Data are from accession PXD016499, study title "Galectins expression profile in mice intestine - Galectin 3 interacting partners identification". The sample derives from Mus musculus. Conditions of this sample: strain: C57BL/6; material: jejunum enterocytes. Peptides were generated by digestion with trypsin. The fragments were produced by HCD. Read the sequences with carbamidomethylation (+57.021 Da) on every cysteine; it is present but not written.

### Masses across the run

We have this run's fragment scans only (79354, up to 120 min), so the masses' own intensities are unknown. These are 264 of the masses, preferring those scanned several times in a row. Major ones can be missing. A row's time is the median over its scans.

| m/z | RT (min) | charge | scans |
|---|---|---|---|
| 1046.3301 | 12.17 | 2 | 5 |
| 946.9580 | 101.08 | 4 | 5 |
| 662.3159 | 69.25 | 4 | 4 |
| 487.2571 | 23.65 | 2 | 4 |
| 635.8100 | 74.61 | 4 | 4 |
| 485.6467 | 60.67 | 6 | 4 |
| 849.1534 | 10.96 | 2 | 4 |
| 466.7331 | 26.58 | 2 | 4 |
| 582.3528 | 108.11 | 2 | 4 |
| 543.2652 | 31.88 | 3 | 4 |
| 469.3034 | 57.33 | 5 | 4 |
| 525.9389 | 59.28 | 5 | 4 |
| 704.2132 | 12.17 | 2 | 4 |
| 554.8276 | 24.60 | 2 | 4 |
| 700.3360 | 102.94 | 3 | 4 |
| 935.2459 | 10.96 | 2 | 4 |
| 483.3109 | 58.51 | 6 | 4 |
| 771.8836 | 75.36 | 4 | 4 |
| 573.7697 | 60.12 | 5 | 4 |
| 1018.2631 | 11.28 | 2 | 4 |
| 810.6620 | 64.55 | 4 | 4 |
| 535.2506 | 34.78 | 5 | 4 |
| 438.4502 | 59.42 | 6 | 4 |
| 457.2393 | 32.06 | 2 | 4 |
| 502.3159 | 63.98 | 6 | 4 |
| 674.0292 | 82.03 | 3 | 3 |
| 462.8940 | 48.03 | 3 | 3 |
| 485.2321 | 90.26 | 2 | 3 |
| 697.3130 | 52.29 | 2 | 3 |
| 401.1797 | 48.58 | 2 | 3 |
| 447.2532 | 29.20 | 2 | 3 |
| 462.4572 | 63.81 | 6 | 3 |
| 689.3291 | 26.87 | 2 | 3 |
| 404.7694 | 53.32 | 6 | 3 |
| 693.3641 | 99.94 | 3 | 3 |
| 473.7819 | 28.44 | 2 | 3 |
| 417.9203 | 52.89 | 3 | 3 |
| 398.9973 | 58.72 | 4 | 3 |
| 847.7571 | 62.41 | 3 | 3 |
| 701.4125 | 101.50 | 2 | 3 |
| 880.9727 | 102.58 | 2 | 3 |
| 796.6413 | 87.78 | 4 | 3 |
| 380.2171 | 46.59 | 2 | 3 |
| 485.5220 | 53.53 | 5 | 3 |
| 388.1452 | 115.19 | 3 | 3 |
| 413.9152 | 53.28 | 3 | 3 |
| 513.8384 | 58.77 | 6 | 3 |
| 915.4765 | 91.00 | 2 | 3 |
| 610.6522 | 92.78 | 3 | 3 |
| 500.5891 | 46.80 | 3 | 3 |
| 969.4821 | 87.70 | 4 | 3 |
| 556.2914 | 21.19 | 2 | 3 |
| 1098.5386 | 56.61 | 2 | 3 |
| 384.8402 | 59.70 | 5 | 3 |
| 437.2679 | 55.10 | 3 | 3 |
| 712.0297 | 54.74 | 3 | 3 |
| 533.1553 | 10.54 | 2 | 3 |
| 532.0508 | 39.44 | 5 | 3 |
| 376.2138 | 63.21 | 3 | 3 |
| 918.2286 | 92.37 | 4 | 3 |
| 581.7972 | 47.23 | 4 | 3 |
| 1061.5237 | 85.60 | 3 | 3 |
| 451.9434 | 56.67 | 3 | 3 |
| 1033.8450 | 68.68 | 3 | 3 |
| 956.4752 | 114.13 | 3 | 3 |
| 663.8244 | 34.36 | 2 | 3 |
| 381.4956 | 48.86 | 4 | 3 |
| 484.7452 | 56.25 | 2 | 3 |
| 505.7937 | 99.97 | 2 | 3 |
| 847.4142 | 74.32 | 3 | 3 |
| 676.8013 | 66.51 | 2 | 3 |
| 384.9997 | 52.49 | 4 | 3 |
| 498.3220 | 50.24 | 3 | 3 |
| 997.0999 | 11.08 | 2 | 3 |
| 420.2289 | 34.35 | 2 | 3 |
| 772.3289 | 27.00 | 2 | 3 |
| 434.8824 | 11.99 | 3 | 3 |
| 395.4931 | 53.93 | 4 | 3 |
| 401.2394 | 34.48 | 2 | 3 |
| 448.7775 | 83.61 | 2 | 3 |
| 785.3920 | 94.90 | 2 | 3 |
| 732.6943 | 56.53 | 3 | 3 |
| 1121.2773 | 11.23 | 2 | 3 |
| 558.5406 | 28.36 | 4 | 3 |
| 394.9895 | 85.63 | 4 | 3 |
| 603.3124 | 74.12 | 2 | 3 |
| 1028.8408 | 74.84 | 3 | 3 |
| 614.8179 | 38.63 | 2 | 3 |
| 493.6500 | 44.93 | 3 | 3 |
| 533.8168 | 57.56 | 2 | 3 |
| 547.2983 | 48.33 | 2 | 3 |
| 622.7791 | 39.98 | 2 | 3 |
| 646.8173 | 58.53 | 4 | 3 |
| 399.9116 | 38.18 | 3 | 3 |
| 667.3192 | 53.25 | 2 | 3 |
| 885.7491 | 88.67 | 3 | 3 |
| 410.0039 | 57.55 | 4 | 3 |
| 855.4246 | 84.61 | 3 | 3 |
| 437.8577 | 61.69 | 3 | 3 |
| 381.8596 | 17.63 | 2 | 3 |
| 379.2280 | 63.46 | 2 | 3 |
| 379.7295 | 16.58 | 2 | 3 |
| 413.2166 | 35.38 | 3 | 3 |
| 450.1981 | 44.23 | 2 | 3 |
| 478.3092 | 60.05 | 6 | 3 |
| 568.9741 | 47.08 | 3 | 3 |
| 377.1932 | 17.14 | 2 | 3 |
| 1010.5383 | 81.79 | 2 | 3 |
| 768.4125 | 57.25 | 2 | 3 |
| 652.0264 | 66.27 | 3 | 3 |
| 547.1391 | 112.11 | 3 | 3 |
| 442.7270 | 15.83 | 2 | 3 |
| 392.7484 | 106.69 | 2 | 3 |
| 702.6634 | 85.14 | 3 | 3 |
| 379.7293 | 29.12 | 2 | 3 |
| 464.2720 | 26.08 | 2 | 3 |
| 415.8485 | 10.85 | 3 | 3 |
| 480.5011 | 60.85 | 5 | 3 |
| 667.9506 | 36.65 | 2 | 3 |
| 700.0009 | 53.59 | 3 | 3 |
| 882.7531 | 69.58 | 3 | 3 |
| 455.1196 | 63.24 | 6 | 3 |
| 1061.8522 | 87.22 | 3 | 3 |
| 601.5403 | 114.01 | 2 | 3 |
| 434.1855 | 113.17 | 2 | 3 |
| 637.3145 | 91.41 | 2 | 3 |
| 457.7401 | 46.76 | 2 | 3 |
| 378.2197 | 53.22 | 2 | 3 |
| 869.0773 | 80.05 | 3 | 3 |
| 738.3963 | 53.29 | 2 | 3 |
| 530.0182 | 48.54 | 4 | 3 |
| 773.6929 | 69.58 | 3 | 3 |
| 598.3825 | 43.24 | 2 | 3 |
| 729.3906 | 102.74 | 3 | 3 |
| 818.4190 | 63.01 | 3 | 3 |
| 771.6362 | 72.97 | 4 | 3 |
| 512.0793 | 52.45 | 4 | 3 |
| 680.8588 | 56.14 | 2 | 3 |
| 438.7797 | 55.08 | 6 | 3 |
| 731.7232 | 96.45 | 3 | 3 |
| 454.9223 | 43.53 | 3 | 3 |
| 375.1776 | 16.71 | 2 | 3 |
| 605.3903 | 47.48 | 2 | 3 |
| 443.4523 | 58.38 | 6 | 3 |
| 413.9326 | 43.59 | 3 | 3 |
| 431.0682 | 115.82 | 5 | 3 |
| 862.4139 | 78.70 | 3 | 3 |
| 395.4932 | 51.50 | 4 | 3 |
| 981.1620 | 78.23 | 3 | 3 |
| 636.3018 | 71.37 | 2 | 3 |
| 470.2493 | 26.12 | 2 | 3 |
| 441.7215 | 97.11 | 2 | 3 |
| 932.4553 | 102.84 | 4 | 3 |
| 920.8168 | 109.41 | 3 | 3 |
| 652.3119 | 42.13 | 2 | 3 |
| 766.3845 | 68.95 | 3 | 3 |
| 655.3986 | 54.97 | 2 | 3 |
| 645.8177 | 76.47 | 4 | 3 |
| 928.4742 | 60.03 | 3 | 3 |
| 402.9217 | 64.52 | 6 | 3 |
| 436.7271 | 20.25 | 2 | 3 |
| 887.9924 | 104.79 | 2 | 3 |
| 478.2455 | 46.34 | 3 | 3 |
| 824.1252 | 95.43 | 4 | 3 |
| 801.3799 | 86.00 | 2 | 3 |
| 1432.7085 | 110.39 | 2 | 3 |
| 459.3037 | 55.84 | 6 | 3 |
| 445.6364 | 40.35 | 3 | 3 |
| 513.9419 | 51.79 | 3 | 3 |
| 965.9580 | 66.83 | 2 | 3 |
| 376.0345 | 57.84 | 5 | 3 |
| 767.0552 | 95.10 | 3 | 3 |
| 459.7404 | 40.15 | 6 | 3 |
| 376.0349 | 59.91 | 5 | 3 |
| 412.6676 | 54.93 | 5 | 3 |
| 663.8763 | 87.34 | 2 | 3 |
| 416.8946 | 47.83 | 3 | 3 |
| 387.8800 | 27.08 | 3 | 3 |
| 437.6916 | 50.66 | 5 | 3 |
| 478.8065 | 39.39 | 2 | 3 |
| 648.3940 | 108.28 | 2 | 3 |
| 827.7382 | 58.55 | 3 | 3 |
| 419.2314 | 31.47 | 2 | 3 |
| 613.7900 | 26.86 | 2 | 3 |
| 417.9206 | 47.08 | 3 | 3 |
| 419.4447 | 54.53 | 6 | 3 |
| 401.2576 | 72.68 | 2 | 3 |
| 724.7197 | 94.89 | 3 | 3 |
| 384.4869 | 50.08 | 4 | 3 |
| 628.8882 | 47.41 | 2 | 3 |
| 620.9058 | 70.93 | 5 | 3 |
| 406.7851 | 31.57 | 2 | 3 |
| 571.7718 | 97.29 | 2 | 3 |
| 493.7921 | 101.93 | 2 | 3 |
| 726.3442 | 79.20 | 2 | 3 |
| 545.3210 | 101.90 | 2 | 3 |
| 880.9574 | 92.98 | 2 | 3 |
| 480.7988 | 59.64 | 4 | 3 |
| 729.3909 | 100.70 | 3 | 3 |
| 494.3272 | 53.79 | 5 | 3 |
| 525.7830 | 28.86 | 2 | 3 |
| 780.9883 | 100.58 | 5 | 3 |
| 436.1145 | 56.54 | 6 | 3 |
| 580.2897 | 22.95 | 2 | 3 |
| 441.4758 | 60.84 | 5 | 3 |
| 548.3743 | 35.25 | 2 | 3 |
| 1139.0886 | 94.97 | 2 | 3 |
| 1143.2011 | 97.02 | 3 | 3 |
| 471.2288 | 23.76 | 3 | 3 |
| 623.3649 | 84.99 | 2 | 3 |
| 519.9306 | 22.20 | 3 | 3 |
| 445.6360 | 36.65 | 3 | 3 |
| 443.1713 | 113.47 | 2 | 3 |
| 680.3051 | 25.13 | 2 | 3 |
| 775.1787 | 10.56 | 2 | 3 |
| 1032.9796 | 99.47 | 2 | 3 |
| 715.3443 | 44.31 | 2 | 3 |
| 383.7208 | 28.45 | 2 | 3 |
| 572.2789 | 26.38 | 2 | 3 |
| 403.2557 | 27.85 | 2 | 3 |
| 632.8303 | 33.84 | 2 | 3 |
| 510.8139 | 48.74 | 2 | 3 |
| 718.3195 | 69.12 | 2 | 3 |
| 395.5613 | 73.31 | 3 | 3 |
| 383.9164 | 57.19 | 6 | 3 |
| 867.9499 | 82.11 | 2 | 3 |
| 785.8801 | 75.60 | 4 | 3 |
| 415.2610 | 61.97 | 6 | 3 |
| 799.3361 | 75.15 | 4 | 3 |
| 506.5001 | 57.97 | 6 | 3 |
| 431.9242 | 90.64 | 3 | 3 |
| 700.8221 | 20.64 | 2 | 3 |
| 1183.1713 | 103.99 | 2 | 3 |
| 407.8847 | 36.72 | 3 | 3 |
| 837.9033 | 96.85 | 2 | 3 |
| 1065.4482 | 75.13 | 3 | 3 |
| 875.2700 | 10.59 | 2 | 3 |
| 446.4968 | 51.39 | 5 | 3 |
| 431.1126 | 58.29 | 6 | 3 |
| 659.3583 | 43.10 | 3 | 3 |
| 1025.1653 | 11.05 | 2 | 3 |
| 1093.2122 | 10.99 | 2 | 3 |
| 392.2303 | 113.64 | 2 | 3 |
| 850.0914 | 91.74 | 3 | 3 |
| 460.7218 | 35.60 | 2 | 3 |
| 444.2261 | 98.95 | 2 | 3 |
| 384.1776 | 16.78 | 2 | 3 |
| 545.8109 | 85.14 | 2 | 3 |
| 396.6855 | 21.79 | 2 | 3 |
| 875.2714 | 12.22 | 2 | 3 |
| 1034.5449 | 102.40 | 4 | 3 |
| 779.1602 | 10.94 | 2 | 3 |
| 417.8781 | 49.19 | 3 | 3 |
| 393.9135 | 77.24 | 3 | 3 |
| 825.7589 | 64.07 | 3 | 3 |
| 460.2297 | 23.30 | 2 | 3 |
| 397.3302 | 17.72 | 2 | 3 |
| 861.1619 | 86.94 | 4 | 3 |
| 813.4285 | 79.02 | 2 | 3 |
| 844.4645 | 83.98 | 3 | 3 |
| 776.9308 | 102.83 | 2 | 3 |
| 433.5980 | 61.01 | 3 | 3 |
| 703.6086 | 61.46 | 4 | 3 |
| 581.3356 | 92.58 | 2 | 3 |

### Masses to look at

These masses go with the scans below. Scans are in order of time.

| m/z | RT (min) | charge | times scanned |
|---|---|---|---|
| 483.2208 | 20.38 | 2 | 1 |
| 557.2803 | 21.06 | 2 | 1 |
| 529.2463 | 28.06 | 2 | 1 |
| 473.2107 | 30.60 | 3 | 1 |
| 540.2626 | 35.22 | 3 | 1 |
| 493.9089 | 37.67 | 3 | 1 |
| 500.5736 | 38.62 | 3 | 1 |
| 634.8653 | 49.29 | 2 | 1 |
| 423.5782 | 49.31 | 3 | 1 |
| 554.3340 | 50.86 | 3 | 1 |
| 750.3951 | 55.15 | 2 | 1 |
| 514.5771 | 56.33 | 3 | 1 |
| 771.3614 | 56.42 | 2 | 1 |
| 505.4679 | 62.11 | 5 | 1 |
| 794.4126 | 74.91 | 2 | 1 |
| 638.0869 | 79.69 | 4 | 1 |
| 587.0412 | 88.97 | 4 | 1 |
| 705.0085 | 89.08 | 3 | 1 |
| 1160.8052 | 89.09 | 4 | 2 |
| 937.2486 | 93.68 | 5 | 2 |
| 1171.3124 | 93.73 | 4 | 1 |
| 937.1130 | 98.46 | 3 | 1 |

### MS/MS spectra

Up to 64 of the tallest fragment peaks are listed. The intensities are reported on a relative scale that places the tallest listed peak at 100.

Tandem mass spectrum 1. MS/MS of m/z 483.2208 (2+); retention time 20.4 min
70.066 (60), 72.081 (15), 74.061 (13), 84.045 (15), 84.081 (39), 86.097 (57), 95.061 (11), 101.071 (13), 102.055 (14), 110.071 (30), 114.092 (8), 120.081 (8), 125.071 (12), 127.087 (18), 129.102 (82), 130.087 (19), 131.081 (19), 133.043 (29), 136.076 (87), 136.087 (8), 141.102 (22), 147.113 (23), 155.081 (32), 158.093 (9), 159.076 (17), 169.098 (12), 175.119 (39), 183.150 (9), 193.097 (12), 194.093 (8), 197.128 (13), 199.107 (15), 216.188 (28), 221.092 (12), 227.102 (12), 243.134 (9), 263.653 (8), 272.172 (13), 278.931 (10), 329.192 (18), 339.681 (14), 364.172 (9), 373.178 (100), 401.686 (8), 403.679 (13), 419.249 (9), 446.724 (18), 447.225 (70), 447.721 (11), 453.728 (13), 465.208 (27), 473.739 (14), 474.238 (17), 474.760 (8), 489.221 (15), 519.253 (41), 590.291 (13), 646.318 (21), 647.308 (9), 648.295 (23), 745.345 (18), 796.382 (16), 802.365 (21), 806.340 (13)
Fragment annotation: 70.066 Imm-P; 84.045 Imm-E-H2O; 101.071 Imm-Q; 102.055 Imm-E; 136.076 Imm-Y; 158.093 y1-NH3; 175.119 y1; 193.097 a2; 221.092 b2; 364.172 y6-H2O++; 373.178 y6++; 401.686 y7++; 519.253 y4; 648.295 y5; 745.345 y6; 802.365 y7
Assignment: YGPESQER, probability 98%

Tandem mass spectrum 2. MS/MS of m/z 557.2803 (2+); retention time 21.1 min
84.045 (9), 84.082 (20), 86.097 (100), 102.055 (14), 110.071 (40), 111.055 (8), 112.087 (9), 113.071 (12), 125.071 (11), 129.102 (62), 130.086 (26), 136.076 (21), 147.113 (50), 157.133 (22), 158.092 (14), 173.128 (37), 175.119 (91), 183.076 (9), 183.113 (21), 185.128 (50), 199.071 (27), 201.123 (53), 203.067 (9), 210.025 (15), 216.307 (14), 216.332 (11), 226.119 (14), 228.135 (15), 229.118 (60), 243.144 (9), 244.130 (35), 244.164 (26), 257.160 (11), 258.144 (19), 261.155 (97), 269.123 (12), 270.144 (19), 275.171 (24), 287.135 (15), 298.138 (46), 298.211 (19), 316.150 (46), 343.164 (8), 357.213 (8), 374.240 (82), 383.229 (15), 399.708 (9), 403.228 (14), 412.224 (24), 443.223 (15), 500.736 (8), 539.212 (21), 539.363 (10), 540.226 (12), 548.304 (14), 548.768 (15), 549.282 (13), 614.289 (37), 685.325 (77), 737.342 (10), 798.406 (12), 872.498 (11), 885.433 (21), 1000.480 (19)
Fragment annotation: 84.045 Imm-Q-NH3; 84.082 Imm-K-NH3; 86.097 Imm-L/I; 110.071 Imm-H; 129.102 y1-H2O; 130.086 y1-NH3; 147.113 y1; 157.133 LA-CO internal; 185.128 LA internal; 201.123 a2; 203.067 DS internal; 229.118 b2; 257.160 y2-H2O; 258.144 y2-NH3; 275.171 y2; 298.138 b3-H2O; 316.150 b3; 343.164 y6++; 399.708 y7++; 412.224 y3; 443.223 y8++; 500.736 y9++; 548.768 p-NH3++; 614.289 y5; 685.325 y6; 798.406 y7; 885.433 y8
Assignment: LDSLASDHQK, probability 99%

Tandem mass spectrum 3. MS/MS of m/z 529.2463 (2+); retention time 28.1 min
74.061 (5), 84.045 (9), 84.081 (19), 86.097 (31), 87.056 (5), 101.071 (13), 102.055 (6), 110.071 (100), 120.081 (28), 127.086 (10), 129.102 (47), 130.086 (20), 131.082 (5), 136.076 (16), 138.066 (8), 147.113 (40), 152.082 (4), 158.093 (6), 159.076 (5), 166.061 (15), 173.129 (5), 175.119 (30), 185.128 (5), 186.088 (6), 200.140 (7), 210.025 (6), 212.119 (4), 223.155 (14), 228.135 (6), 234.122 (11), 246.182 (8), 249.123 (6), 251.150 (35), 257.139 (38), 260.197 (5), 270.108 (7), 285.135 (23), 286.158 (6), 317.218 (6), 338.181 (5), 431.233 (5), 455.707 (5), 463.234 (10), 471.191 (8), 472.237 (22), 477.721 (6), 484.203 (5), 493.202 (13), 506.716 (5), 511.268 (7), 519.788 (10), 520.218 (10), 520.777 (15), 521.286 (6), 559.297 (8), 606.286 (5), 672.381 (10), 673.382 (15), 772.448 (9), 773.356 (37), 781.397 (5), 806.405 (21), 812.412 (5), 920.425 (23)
Fragment annotation: 87.056 Imm-N; 110.071 Imm-H; 120.081 Imm-F; 136.076 Imm-Y; 158.093 y1-NH3; 175.119 y1; 257.139 a2; 285.135 b2; 338.181 y2; 773.356 y6; 920.425 y7
Assignment: HFSAYNYR, probability 95%

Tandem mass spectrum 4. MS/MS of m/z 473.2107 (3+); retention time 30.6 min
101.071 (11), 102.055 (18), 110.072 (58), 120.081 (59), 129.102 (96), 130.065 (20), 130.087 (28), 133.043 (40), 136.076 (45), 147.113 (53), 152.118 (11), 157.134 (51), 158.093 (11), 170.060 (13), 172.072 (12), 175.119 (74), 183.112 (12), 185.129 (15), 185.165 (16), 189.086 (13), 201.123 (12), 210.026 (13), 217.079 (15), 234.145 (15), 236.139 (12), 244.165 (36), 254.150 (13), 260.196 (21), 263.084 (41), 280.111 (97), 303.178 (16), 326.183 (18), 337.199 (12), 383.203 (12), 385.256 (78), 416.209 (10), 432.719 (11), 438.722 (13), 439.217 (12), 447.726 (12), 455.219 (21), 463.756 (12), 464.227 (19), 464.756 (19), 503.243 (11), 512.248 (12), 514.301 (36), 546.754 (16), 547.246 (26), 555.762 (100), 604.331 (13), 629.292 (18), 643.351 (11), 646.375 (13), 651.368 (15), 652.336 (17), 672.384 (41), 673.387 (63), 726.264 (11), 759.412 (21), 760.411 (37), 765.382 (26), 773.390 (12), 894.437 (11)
Fragment annotation: 102.055 Imm-E; 110.072 Imm-H; 120.081 Imm-F; 133.043 a1; 158.093 y1-NH3; 175.119 y1; 280.111 a2; 326.183 y5++; 383.203 y6++; 385.256 y3; 438.722 y7-H2O++; 439.217 y7-NH3++; 447.726 y7++; 503.243 y8-H2O++; 512.248 y8++; 514.301 y4; 546.754 y9-H2O++; 547.246 y9-NH3++; 555.762 y9++; 629.292 y10++; 651.368 y5; 894.437 y7
Assignment: CFSEENHEPLR, probability 99%

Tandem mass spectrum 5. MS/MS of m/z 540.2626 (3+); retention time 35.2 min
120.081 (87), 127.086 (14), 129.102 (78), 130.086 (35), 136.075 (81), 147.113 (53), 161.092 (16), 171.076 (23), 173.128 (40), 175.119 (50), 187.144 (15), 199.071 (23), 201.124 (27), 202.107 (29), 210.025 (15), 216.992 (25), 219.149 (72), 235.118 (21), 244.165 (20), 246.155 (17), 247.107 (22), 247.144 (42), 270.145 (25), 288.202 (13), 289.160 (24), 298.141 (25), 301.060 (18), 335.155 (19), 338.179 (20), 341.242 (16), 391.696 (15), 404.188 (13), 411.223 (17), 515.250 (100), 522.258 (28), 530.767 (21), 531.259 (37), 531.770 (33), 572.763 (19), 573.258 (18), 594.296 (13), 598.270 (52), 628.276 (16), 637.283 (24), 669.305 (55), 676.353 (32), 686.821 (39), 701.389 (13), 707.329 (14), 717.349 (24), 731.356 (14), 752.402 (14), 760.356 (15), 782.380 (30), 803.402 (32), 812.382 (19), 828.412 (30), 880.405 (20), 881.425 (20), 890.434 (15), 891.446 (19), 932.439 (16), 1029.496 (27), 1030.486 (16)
Fragment annotation: 120.081 Imm-F; 175.119 y1; 219.149 a2; 246.155 y2; 247.144 b2; 515.250 y9++; 572.763 y10++; 628.276 y11-H2O++; 637.283 y11++; 686.821 y12++; 760.356 y13++; 803.402 y7; 932.439 y8; 1029.496 y9
Assignment: VFVEDPEGNKEEAR, probability 99%

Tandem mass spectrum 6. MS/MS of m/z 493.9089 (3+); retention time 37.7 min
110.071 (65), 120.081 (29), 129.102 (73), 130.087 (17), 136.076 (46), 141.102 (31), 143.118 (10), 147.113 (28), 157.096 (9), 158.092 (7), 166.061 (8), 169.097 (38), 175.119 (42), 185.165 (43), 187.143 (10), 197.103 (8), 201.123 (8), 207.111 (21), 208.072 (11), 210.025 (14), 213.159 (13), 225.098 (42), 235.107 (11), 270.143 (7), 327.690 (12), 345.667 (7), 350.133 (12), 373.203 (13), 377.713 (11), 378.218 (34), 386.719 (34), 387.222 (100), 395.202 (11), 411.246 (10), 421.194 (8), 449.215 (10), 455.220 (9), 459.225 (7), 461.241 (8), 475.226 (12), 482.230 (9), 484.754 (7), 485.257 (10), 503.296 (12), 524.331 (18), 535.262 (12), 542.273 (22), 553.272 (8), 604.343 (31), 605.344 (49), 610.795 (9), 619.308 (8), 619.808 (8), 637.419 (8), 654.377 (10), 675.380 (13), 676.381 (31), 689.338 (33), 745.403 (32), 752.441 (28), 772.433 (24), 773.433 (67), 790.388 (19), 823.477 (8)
Fragment annotation: 110.071 Imm-H; 120.081 Imm-F; 136.076 Imm-Y; 158.092 y1-NH3; 175.119 y1; 197.103 a2; 225.098 b2; 345.667 b6++; 395.202 y3; 455.220 y7-H2O++; 535.262 b5-H2O; 542.273 y4; 553.272 b5; 619.308 y10-H2O++; 619.808 y10-NH3++; 689.338 y5; 790.388 y6
Assignment: SHTLNHTFFYGR, probability 99%
Probable co-eluting peptide: YADIIVHR (2+), giving 235.107 b2; 350.133 b3; 411.246 y3; 524.331 y4; 752.441 y6; 823.477 y7

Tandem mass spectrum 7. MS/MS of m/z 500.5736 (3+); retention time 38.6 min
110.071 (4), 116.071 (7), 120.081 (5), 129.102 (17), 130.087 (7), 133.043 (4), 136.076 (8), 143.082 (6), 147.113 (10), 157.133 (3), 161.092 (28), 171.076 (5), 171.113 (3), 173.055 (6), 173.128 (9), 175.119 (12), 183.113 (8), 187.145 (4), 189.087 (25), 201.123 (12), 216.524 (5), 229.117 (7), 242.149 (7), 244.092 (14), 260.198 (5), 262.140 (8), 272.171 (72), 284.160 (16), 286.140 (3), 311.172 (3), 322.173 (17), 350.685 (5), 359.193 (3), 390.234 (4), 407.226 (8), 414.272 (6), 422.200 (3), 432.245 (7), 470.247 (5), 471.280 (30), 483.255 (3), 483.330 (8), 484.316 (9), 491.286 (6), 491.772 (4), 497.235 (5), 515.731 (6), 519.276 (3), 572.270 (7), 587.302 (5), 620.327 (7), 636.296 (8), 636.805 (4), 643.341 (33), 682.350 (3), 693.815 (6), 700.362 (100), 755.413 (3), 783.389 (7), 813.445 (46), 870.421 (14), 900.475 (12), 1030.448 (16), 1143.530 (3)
Fragment annotation: 129.102 y1-H2O; 130.087 y1-NH3; 133.043 Imm-C(cam); 136.076 Imm-Y; 147.113 y1; 201.123 a2; 229.117 b2; 262.140 y2; 286.140 b3; 390.234 y3; 515.731 y8++; 519.276 y4; 572.270 y9++; 620.327 y5; 636.296 y11++; 693.815 y12++; 783.389 y6; 870.421 y7; 1030.448 y8; 1143.530 y9
Assignment: LDGALCSYTEKDK, probability 99%

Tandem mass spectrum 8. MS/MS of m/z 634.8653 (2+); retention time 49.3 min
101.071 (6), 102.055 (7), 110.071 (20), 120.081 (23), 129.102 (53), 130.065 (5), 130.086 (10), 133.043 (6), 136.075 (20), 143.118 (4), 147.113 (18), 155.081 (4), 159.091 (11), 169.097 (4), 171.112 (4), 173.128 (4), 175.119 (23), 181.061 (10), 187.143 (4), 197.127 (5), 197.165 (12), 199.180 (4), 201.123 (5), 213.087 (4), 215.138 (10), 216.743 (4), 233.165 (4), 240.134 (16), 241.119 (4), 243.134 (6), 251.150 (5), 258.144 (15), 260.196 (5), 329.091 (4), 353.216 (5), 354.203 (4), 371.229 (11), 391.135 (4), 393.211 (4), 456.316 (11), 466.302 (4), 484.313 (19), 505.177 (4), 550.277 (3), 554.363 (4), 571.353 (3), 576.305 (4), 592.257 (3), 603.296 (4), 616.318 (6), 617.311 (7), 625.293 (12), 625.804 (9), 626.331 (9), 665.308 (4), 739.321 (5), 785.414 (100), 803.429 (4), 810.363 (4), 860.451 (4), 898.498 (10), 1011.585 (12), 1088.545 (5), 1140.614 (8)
Fragment annotation: 102.055 Imm-E; 175.119 y1; 240.134 b2-H2O; 241.119 b2-NH3; 258.144 b2; 353.216 b3-H2O; 354.203 b3-NH3; 371.229 b3; 393.211 y7++; 456.316 a4; 466.302 b4-H2O; 484.313 b4; 785.414 y7; 898.498 y8; 1011.585 y9; 1140.614 y10
Assignment: KELIPAEEALR, probability 99%

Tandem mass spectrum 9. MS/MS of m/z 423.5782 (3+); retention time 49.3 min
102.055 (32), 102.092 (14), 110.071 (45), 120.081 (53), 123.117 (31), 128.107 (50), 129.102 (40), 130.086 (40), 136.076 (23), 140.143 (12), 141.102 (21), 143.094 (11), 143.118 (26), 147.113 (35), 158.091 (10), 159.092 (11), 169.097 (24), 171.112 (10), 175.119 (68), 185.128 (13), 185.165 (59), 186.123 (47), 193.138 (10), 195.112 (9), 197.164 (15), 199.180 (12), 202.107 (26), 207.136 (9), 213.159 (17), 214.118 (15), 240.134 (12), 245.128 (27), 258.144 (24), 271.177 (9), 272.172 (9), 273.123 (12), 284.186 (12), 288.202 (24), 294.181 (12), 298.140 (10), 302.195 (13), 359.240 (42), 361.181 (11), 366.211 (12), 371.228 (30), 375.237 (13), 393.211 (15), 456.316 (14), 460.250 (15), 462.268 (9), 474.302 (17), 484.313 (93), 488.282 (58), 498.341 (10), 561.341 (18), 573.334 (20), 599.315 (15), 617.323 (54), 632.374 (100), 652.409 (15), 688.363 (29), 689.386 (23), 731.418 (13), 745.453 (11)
Same neutral mass as scan 8, in a different charge state and at about the same time. Shared peaks include scan 8's b2, b3, b4, y1 and y7++.
Fragment annotation: 102.055 Imm-E; 158.091 y1-NH3; 175.119 y1; 240.134 b2-H2O; 258.144 b2; 271.177 y2-NH3; 288.202 y2; 298.140 PAE internal; 359.240 y3; 371.228 b3; 393.211 y7++; 456.316 a4; 484.313 b4; 488.282 y4; 599.315 y5-H2O; 617.323 y5; 688.363 y6
Assignment: KELIPAEEALR, probability 99%

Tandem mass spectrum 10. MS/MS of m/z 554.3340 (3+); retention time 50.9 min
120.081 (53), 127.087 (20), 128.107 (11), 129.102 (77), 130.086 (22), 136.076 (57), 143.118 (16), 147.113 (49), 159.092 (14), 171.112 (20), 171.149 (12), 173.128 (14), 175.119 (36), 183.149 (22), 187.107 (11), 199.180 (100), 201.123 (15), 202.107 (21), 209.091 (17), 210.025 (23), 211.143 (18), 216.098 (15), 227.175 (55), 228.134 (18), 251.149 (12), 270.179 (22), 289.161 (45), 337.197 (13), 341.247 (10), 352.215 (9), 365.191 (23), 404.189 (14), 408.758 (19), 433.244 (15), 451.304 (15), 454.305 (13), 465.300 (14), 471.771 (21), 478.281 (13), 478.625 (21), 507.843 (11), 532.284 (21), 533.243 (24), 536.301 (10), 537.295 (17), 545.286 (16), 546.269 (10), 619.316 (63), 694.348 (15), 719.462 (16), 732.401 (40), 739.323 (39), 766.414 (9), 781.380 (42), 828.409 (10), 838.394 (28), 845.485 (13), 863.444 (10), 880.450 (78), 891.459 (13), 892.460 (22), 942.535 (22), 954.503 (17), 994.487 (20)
Fragment annotation: 175.119 y1; 228.134 b3; 289.161 y2; 337.197 a4; 365.191 b4; 404.189 y3; 408.758 b8++; 465.300 b9++; 471.771 y8++; 478.281 b5; 478.625 y12+++; 532.284 y4; 619.316 y5; 719.462 b7; 732.401 y6; 845.485 y7; 942.535 y8
Assignment: AGVHIKLPLLSKDNR, probability 99%
Probable co-eluting peptide: IGVVGGSDFEK (2+), giving 147.113 y1; 171.112 b2; 270.179 b3; 739.323 y7; 838.394 y8; 994.487 y10

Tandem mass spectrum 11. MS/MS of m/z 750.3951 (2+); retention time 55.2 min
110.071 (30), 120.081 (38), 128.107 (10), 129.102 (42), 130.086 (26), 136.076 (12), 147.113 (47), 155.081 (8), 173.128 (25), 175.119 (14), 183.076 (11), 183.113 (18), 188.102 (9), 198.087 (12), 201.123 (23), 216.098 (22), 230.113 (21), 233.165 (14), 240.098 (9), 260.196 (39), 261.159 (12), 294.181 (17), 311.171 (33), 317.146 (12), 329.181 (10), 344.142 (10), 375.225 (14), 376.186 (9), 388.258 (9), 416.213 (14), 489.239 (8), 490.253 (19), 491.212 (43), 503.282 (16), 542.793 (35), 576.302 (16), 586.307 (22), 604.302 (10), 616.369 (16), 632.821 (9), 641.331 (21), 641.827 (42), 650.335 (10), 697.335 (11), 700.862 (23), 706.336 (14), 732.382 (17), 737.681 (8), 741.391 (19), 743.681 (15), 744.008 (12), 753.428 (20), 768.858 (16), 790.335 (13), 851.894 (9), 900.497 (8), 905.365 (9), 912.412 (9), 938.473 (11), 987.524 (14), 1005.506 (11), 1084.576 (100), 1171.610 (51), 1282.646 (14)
Fragment annotation: 110.071 Imm-H; 120.081 Imm-F; 129.102 y1-H2O; 130.086 y1-NH3; 147.113 y1; 173.128 a2; 183.113 b2-H2O; 188.102 QS-CO internal; 198.087 QS-H2O internal; 201.123 b2; 216.098 QS internal; 230.113 TQ internal; 260.196 y2; 311.171 b3-H2O; 317.146 TQS internal; 329.181 b3; 388.258 y3; 416.213 b4; 490.253 b9-H2O++; 503.282 y4; 542.793 y9++; 586.307 y10++; 616.369 y5; 641.331 y11-H2O++; 641.827 y11-NH3++; 650.335 y11++; 700.862 y12++; 741.391 p-H2O++; 753.428 y6; 900.497 y7; 987.524 y8; 1084.576 y9; 1171.610 y10; 1282.646 y11-NH3
Assignment: VTQSPSFHLDQLK, probability 99%

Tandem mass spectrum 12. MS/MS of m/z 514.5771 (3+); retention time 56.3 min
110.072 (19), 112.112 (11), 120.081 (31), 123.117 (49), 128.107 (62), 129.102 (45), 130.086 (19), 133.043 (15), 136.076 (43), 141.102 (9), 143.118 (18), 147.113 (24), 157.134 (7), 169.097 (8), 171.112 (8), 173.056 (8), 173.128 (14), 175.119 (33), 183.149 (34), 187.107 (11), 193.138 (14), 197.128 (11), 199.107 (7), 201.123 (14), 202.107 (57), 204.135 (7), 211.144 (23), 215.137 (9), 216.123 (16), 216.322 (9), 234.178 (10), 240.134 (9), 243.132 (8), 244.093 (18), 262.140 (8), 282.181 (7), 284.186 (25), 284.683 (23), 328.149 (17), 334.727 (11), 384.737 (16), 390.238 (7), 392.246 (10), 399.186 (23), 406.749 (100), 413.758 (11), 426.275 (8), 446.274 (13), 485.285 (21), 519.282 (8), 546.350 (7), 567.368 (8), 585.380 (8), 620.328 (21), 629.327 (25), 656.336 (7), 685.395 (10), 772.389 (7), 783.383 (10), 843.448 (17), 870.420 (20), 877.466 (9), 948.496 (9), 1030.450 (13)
Relative to scan 7, the neutral mass is about 42.01 Da heavier. Shared peaks include that scan's y1, y2, y3, y4, y5, y6, y7 and y8. Shifted by that mass: that scan's b3 to 328.149.
Fragment annotation: 128.107 a1; 129.102 y1-H2O; 130.086 y1-NH3; 133.043 Imm-C(cam); 136.076 Imm-Y; 147.113 y1; 187.107 y3-NH3++; 243.132 a2; 244.093 DGA internal; 262.140 y2; 328.149 b3; 390.238 y3; 399.186 b4; 519.282 y4; 620.328 y5; 783.383 y6; 870.420 y7; 1030.450 y8
Assignment: (+42.01)-LDGALCSYTEKDK, probability 90%

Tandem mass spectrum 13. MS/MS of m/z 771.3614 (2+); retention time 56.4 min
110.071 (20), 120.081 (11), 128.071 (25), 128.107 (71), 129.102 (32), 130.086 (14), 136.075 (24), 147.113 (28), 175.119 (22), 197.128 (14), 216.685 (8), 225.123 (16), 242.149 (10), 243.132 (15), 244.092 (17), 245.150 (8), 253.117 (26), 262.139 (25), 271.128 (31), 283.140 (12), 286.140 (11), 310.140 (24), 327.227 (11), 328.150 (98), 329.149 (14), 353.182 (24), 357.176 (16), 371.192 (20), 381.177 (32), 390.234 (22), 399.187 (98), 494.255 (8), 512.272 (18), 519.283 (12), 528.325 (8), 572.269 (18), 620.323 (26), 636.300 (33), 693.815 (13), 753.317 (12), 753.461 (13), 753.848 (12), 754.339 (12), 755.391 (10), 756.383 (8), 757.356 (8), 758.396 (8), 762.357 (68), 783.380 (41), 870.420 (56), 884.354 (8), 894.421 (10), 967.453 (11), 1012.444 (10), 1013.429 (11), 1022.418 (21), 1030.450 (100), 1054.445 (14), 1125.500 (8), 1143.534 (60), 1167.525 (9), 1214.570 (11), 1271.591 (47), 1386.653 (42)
The same neutral mass as scan 12, in a different charge state and at about the same time. Recurring here: that scan's b4, y1, y2, y3, y5, y6, y7 and y8.
Fragment annotation: 128.107 a1; 129.102 y1-H2O; 130.086 y1-NH3; 136.075 Imm-Y; 147.113 y1; 242.149 GAL internal; 243.132 a2; 244.092 DGA internal; 253.117 b2-H2O; 262.139 y2; 271.128 b2; 310.140 b3-H2O; 328.150 b3; 357.176 DGAL internal; 371.192 a4; 381.177 b4-H2O; 390.234 y3; 399.187 b4; 494.255 b5-H2O; 512.272 b5; 572.269 y9++; 620.323 y5; 636.300 y11++; 693.815 y12++; 762.357 p-H2O++; 783.380 y6; 870.420 y7; 1012.444 y8-H2O; 1013.429 y8-NH3; 1030.450 y8; 1143.534 y9; 1214.570 y10; 1271.591 y11
Assignment: (+42.01)-LDGALCSYTEKDK, probability 85% / other, probability 15%

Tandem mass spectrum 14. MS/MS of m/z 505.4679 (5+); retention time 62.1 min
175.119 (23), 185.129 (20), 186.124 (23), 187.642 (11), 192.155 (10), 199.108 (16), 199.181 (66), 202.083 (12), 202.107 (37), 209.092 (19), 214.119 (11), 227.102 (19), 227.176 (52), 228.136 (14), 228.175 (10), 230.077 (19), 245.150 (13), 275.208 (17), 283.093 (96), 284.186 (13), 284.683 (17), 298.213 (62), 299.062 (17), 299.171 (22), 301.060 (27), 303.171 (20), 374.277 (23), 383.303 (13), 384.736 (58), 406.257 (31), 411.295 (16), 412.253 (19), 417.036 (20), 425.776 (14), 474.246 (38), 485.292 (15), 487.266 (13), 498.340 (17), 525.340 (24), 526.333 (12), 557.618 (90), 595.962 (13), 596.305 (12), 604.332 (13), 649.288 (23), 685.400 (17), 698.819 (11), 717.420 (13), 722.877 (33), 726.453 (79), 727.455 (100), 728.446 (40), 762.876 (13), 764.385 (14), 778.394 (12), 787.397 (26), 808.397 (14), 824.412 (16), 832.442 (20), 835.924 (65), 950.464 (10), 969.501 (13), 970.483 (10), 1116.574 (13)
Fragment annotation: 187.642 y3++; 199.181 a2; 227.176 b2; 275.208 y2; 298.213 b3; 299.171 AIN internal; 374.277 y3; 383.303 a4; 411.295 b4; 412.253 IAIN internal; 525.340 b5; 557.618 y14+++; 595.962 y15+++; 604.332 y5; 717.420 y6; 722.877 y12++; 778.394 y13-H2O++; 787.397 y13++; 832.442 y7; 835.924 y14++; 950.464 y16++; 969.501 y8; 1116.574 y9
Assignment: IIAINVNDPEAEKFHDIDDVKK, probability 99%

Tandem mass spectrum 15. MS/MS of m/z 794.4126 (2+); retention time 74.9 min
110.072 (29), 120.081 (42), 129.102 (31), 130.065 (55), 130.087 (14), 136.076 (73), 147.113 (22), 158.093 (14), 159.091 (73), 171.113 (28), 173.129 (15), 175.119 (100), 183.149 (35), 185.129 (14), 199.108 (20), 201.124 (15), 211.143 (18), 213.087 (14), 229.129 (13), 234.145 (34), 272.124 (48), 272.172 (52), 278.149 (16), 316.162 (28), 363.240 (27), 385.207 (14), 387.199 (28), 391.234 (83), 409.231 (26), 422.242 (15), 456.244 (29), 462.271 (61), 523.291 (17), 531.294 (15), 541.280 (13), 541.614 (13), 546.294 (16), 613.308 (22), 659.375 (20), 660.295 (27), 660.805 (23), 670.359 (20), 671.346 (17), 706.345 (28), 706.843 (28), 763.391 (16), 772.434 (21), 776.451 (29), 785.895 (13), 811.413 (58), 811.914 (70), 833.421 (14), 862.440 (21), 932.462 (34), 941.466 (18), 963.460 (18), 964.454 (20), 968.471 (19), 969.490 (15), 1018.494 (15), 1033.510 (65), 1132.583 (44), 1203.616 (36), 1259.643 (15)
Fragment annotation: 158.093 y1-NH3; 175.119 y1; 272.124 b3; 385.207 b4; 456.244 b5; 772.434 y7; 785.895 p-NH3++; 932.462 y8; 1033.510 y9; 1132.583 y10; 1203.616 y11
Assignment: DGVLAVTCAQEGVIR, probability 99%

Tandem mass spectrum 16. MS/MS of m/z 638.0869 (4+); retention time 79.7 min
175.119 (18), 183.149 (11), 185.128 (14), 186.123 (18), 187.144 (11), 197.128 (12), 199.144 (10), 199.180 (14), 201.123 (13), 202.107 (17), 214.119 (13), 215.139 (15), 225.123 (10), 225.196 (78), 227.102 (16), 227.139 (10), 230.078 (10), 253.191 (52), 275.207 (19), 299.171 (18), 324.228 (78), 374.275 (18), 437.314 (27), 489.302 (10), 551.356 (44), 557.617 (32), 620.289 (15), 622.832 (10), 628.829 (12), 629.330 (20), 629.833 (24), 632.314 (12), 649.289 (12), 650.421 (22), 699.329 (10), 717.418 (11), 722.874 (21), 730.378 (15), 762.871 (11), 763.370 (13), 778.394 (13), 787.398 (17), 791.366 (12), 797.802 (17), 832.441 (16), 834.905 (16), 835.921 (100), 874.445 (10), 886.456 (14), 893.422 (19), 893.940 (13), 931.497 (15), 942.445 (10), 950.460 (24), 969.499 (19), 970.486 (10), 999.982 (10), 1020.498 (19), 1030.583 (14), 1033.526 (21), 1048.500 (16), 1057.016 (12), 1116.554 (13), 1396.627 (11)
Compared with scan 14, the neutral mass is about 26.02 Da heavier. Recurring here: scan 14's y7, y8, y9, y12++, y13++, y14++, y14+++ and y16++. Shifted by that mass: that scan's b2 to 253.191, b3 to 324.228, b4 to 437.314, b5 to 551.356.
Fragment annotation: 185.128 IA internal; 186.123 NV-CO internal; 214.119 NV internal; 225.196 a2; 227.102 PE internal; 230.078 ND internal; 253.191 b2; 275.207 y2; 299.171 AIN internal; 324.228 b3; 374.275 y3; 437.314 b4; 489.302 y4; 551.356 b5; 557.617 y14+++; 622.832 y10++; 650.421 b6; 717.418 y6; 722.874 y12++; 778.394 y13-H2O++; 787.398 y13++; 832.441 y7; 835.921 y14++; 893.422 y15++; 950.460 y16++; 969.499 y8; 999.982 y17++; 1048.500 y18-NH3++; 1057.016 y18++; 1116.554 y9
Assignment: (+26.02)-IIAINVNDPEAEKFHDIDDVKK, probability 90%

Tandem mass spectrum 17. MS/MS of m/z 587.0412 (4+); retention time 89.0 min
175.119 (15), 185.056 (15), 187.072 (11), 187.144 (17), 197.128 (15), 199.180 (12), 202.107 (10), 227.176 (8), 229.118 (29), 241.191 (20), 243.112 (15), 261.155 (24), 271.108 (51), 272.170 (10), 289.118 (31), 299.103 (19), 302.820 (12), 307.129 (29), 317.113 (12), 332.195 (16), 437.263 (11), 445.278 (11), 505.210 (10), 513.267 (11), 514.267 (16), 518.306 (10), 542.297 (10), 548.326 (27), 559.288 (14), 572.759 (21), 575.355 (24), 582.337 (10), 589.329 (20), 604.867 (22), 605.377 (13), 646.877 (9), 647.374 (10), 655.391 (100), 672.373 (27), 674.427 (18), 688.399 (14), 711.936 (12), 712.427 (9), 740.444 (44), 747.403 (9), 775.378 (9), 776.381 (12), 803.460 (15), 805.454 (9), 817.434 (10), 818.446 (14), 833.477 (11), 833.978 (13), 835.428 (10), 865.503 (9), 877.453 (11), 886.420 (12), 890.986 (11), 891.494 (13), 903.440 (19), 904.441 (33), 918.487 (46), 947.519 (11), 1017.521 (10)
Fragment annotation: no assignments
Assignment: unidentified

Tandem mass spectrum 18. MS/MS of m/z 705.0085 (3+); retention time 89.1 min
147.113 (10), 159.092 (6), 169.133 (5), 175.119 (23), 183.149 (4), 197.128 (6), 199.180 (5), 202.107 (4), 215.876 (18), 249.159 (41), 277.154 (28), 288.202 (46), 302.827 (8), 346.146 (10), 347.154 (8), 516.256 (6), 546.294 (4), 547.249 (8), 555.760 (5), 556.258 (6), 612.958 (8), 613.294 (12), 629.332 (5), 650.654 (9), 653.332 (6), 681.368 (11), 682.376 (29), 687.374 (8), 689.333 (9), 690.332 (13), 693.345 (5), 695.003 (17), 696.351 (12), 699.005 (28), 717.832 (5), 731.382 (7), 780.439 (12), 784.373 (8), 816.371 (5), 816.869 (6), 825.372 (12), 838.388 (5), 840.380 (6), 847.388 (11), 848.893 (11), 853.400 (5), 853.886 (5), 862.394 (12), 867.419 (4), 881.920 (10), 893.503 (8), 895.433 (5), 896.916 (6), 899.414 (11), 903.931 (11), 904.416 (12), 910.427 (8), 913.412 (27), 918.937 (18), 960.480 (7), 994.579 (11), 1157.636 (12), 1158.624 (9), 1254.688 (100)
Fragment annotation: 175.119 y1; 249.159 a2; 277.154 b2; 288.202 y2; 546.294 y4; 612.958 y17+++; 613.294 y17+++ isotope; 650.654 y18+++; 699.005 p-H2O+++; 853.886 y16-NH3++; 862.394 y16++; 910.427 y17-NH3++; 918.937 y17++
Assignment: YLLSQSSPAPLTAAEEELR + a calcium ion in place of two protons (+37.947 Da) (site open), probability 40% / other, probability 60%

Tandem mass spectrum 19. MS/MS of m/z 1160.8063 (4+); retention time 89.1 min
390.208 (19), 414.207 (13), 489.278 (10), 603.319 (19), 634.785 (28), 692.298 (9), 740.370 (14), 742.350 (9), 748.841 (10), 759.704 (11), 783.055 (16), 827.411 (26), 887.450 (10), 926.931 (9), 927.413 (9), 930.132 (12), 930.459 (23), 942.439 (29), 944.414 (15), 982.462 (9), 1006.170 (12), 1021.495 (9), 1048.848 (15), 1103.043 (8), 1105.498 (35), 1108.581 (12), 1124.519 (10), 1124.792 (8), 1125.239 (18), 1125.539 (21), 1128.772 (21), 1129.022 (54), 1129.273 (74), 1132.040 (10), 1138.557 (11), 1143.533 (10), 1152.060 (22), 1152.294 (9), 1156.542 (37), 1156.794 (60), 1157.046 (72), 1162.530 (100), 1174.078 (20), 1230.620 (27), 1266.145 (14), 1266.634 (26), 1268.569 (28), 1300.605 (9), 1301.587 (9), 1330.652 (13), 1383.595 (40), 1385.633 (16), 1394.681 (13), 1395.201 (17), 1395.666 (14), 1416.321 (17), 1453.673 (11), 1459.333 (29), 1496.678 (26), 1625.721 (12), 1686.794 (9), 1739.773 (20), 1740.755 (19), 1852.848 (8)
Fragment annotation: 390.208 y3; 414.207 y7++; 489.278 y4; 603.319 y5; 634.785 y10++; 692.298 y11++; 740.370 y6; 742.350 b6; 748.841 y12++; 783.055 b21+++; 827.411 y7; 926.931 y15++; 930.132 b25+++; 930.459 b25+++ isotope; 942.439 y8; 944.414 b8; 982.462 b17++; 1048.848 b28+++; 1103.043 b19++; 1105.498 y9; 1138.557 b20++; 1156.542 p-NH3++++; 1156.794 p-NH3++++ isotope; 1157.046 p-NH3++++ 2nd isotope; 1174.078 b21++; 1230.620 b22++; 1266.145 b23++; 1268.569 y10; 1330.652 y23-NH3++; 1383.595 y11; 1394.681 b25++; 1496.678 y12; 1625.721 y13; 1739.773 y14; 1852.848 y15
Assignment: KHEAFESDLAAHQDRVEQIAAIAQELNELDYYDSHNVNTR, probability 99%

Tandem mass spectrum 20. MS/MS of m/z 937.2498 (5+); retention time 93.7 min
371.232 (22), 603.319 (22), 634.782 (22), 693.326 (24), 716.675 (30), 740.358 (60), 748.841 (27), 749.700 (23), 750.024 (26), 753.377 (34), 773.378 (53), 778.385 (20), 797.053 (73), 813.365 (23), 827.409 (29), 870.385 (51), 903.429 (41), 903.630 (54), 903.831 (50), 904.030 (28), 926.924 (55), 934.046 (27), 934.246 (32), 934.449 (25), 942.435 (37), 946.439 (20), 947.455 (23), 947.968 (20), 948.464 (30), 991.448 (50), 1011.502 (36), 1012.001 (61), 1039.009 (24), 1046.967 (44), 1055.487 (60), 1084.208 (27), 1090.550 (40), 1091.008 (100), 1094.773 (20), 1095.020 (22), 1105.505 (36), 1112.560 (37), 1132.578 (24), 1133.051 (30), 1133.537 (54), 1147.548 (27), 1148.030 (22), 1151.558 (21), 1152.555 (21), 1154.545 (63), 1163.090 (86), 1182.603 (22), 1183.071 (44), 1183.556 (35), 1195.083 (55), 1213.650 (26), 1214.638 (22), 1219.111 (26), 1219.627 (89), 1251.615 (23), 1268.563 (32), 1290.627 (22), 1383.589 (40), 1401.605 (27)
Fragment annotation: no assignments
Assignment: no reliable match

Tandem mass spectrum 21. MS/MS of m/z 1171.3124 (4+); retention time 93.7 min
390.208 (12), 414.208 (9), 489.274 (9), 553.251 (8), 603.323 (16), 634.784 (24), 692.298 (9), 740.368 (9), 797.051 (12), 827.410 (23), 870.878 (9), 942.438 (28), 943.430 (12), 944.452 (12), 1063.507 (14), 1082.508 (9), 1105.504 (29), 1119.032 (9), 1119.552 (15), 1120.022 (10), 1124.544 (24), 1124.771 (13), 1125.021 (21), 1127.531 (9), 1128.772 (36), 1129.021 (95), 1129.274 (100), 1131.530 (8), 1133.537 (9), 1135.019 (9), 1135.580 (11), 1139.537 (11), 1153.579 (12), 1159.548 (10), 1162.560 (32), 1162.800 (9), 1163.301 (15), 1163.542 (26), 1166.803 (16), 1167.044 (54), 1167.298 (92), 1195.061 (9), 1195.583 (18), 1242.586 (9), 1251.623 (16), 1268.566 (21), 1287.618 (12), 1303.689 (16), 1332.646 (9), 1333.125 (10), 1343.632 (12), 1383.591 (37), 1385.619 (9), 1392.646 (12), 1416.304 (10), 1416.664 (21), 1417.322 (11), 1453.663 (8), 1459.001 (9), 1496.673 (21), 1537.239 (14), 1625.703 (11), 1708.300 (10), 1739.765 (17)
Fragment annotation: no assignments
Assignment: unidentified

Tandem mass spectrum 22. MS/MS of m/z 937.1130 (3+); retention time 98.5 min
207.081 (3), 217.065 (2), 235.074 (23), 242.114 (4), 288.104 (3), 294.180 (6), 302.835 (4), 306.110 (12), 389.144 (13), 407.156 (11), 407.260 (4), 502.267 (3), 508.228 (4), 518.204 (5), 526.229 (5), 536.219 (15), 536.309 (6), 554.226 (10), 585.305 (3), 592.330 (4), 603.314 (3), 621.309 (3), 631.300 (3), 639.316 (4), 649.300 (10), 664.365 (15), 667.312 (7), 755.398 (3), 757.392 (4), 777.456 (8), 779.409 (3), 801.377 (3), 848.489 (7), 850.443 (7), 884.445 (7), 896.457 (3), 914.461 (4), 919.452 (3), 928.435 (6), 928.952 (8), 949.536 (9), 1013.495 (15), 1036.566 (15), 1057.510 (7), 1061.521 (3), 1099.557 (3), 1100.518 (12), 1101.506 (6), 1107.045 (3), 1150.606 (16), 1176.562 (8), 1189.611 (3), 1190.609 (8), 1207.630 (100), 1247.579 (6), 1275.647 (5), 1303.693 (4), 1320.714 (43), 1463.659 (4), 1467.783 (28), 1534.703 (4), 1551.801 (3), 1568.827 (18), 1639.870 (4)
Fragment annotation: 592.330 y6; 755.398 y7; 779.409 b7; 850.443 b8; 884.445 y8; 1013.495 b9; 1100.518 y10; 1176.562 b10; 1247.579 y11; 1275.647 b11; 1463.659 y13; 1534.703 y14
Assignment: VTDHLNVAYYVADTFSEEYTGSSLK, probability 90%

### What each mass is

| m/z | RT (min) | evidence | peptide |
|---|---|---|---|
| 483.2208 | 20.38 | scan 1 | YGPESQER |
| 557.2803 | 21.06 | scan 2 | LDSLASDHQK |
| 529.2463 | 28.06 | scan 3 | HFSAYNYR |
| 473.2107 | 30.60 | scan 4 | CFSEENHEPLR |
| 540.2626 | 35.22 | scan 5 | VFVEDPEGNKEEAR |
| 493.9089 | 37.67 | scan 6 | SHTLNHTFFYGR |
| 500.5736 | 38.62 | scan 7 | LDGALCSYTEKDK |
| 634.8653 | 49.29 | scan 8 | KELIPAEEALR |
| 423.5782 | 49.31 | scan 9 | KELIPAEEALR |
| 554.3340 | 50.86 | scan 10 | AGVHIKLPLLSKDNR |
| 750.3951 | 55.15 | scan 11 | VTQSPSFHLDQLK |
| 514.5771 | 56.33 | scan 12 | (+42.01)-LDGALCSYTEKDK |
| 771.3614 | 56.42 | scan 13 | (+42.01)-LDGALCSYTEKDK |
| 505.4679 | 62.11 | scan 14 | IIAINVNDPEAEKFHDIDDVKK |
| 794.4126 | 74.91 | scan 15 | DGVLAVTCAQEGVIR |
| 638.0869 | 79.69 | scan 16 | (+26.02)-IIAINVNDPEAEKFHDIDDVKK |
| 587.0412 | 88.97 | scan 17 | unknown |
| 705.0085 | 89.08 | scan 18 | YLLSQSSPAPLTAAEEELR with a calcium ion in place of two protons (+37.947 Da) (unlocalised) (only a guess) |
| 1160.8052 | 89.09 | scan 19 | KHEAFESDLAAHQDRVEQIAAIAQELNELDYYDSHNVNTR |
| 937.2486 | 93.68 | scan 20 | unknown |
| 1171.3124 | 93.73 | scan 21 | unknown |
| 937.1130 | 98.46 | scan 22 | VTDHLNVAYYVADTFSEEYTGSSLK |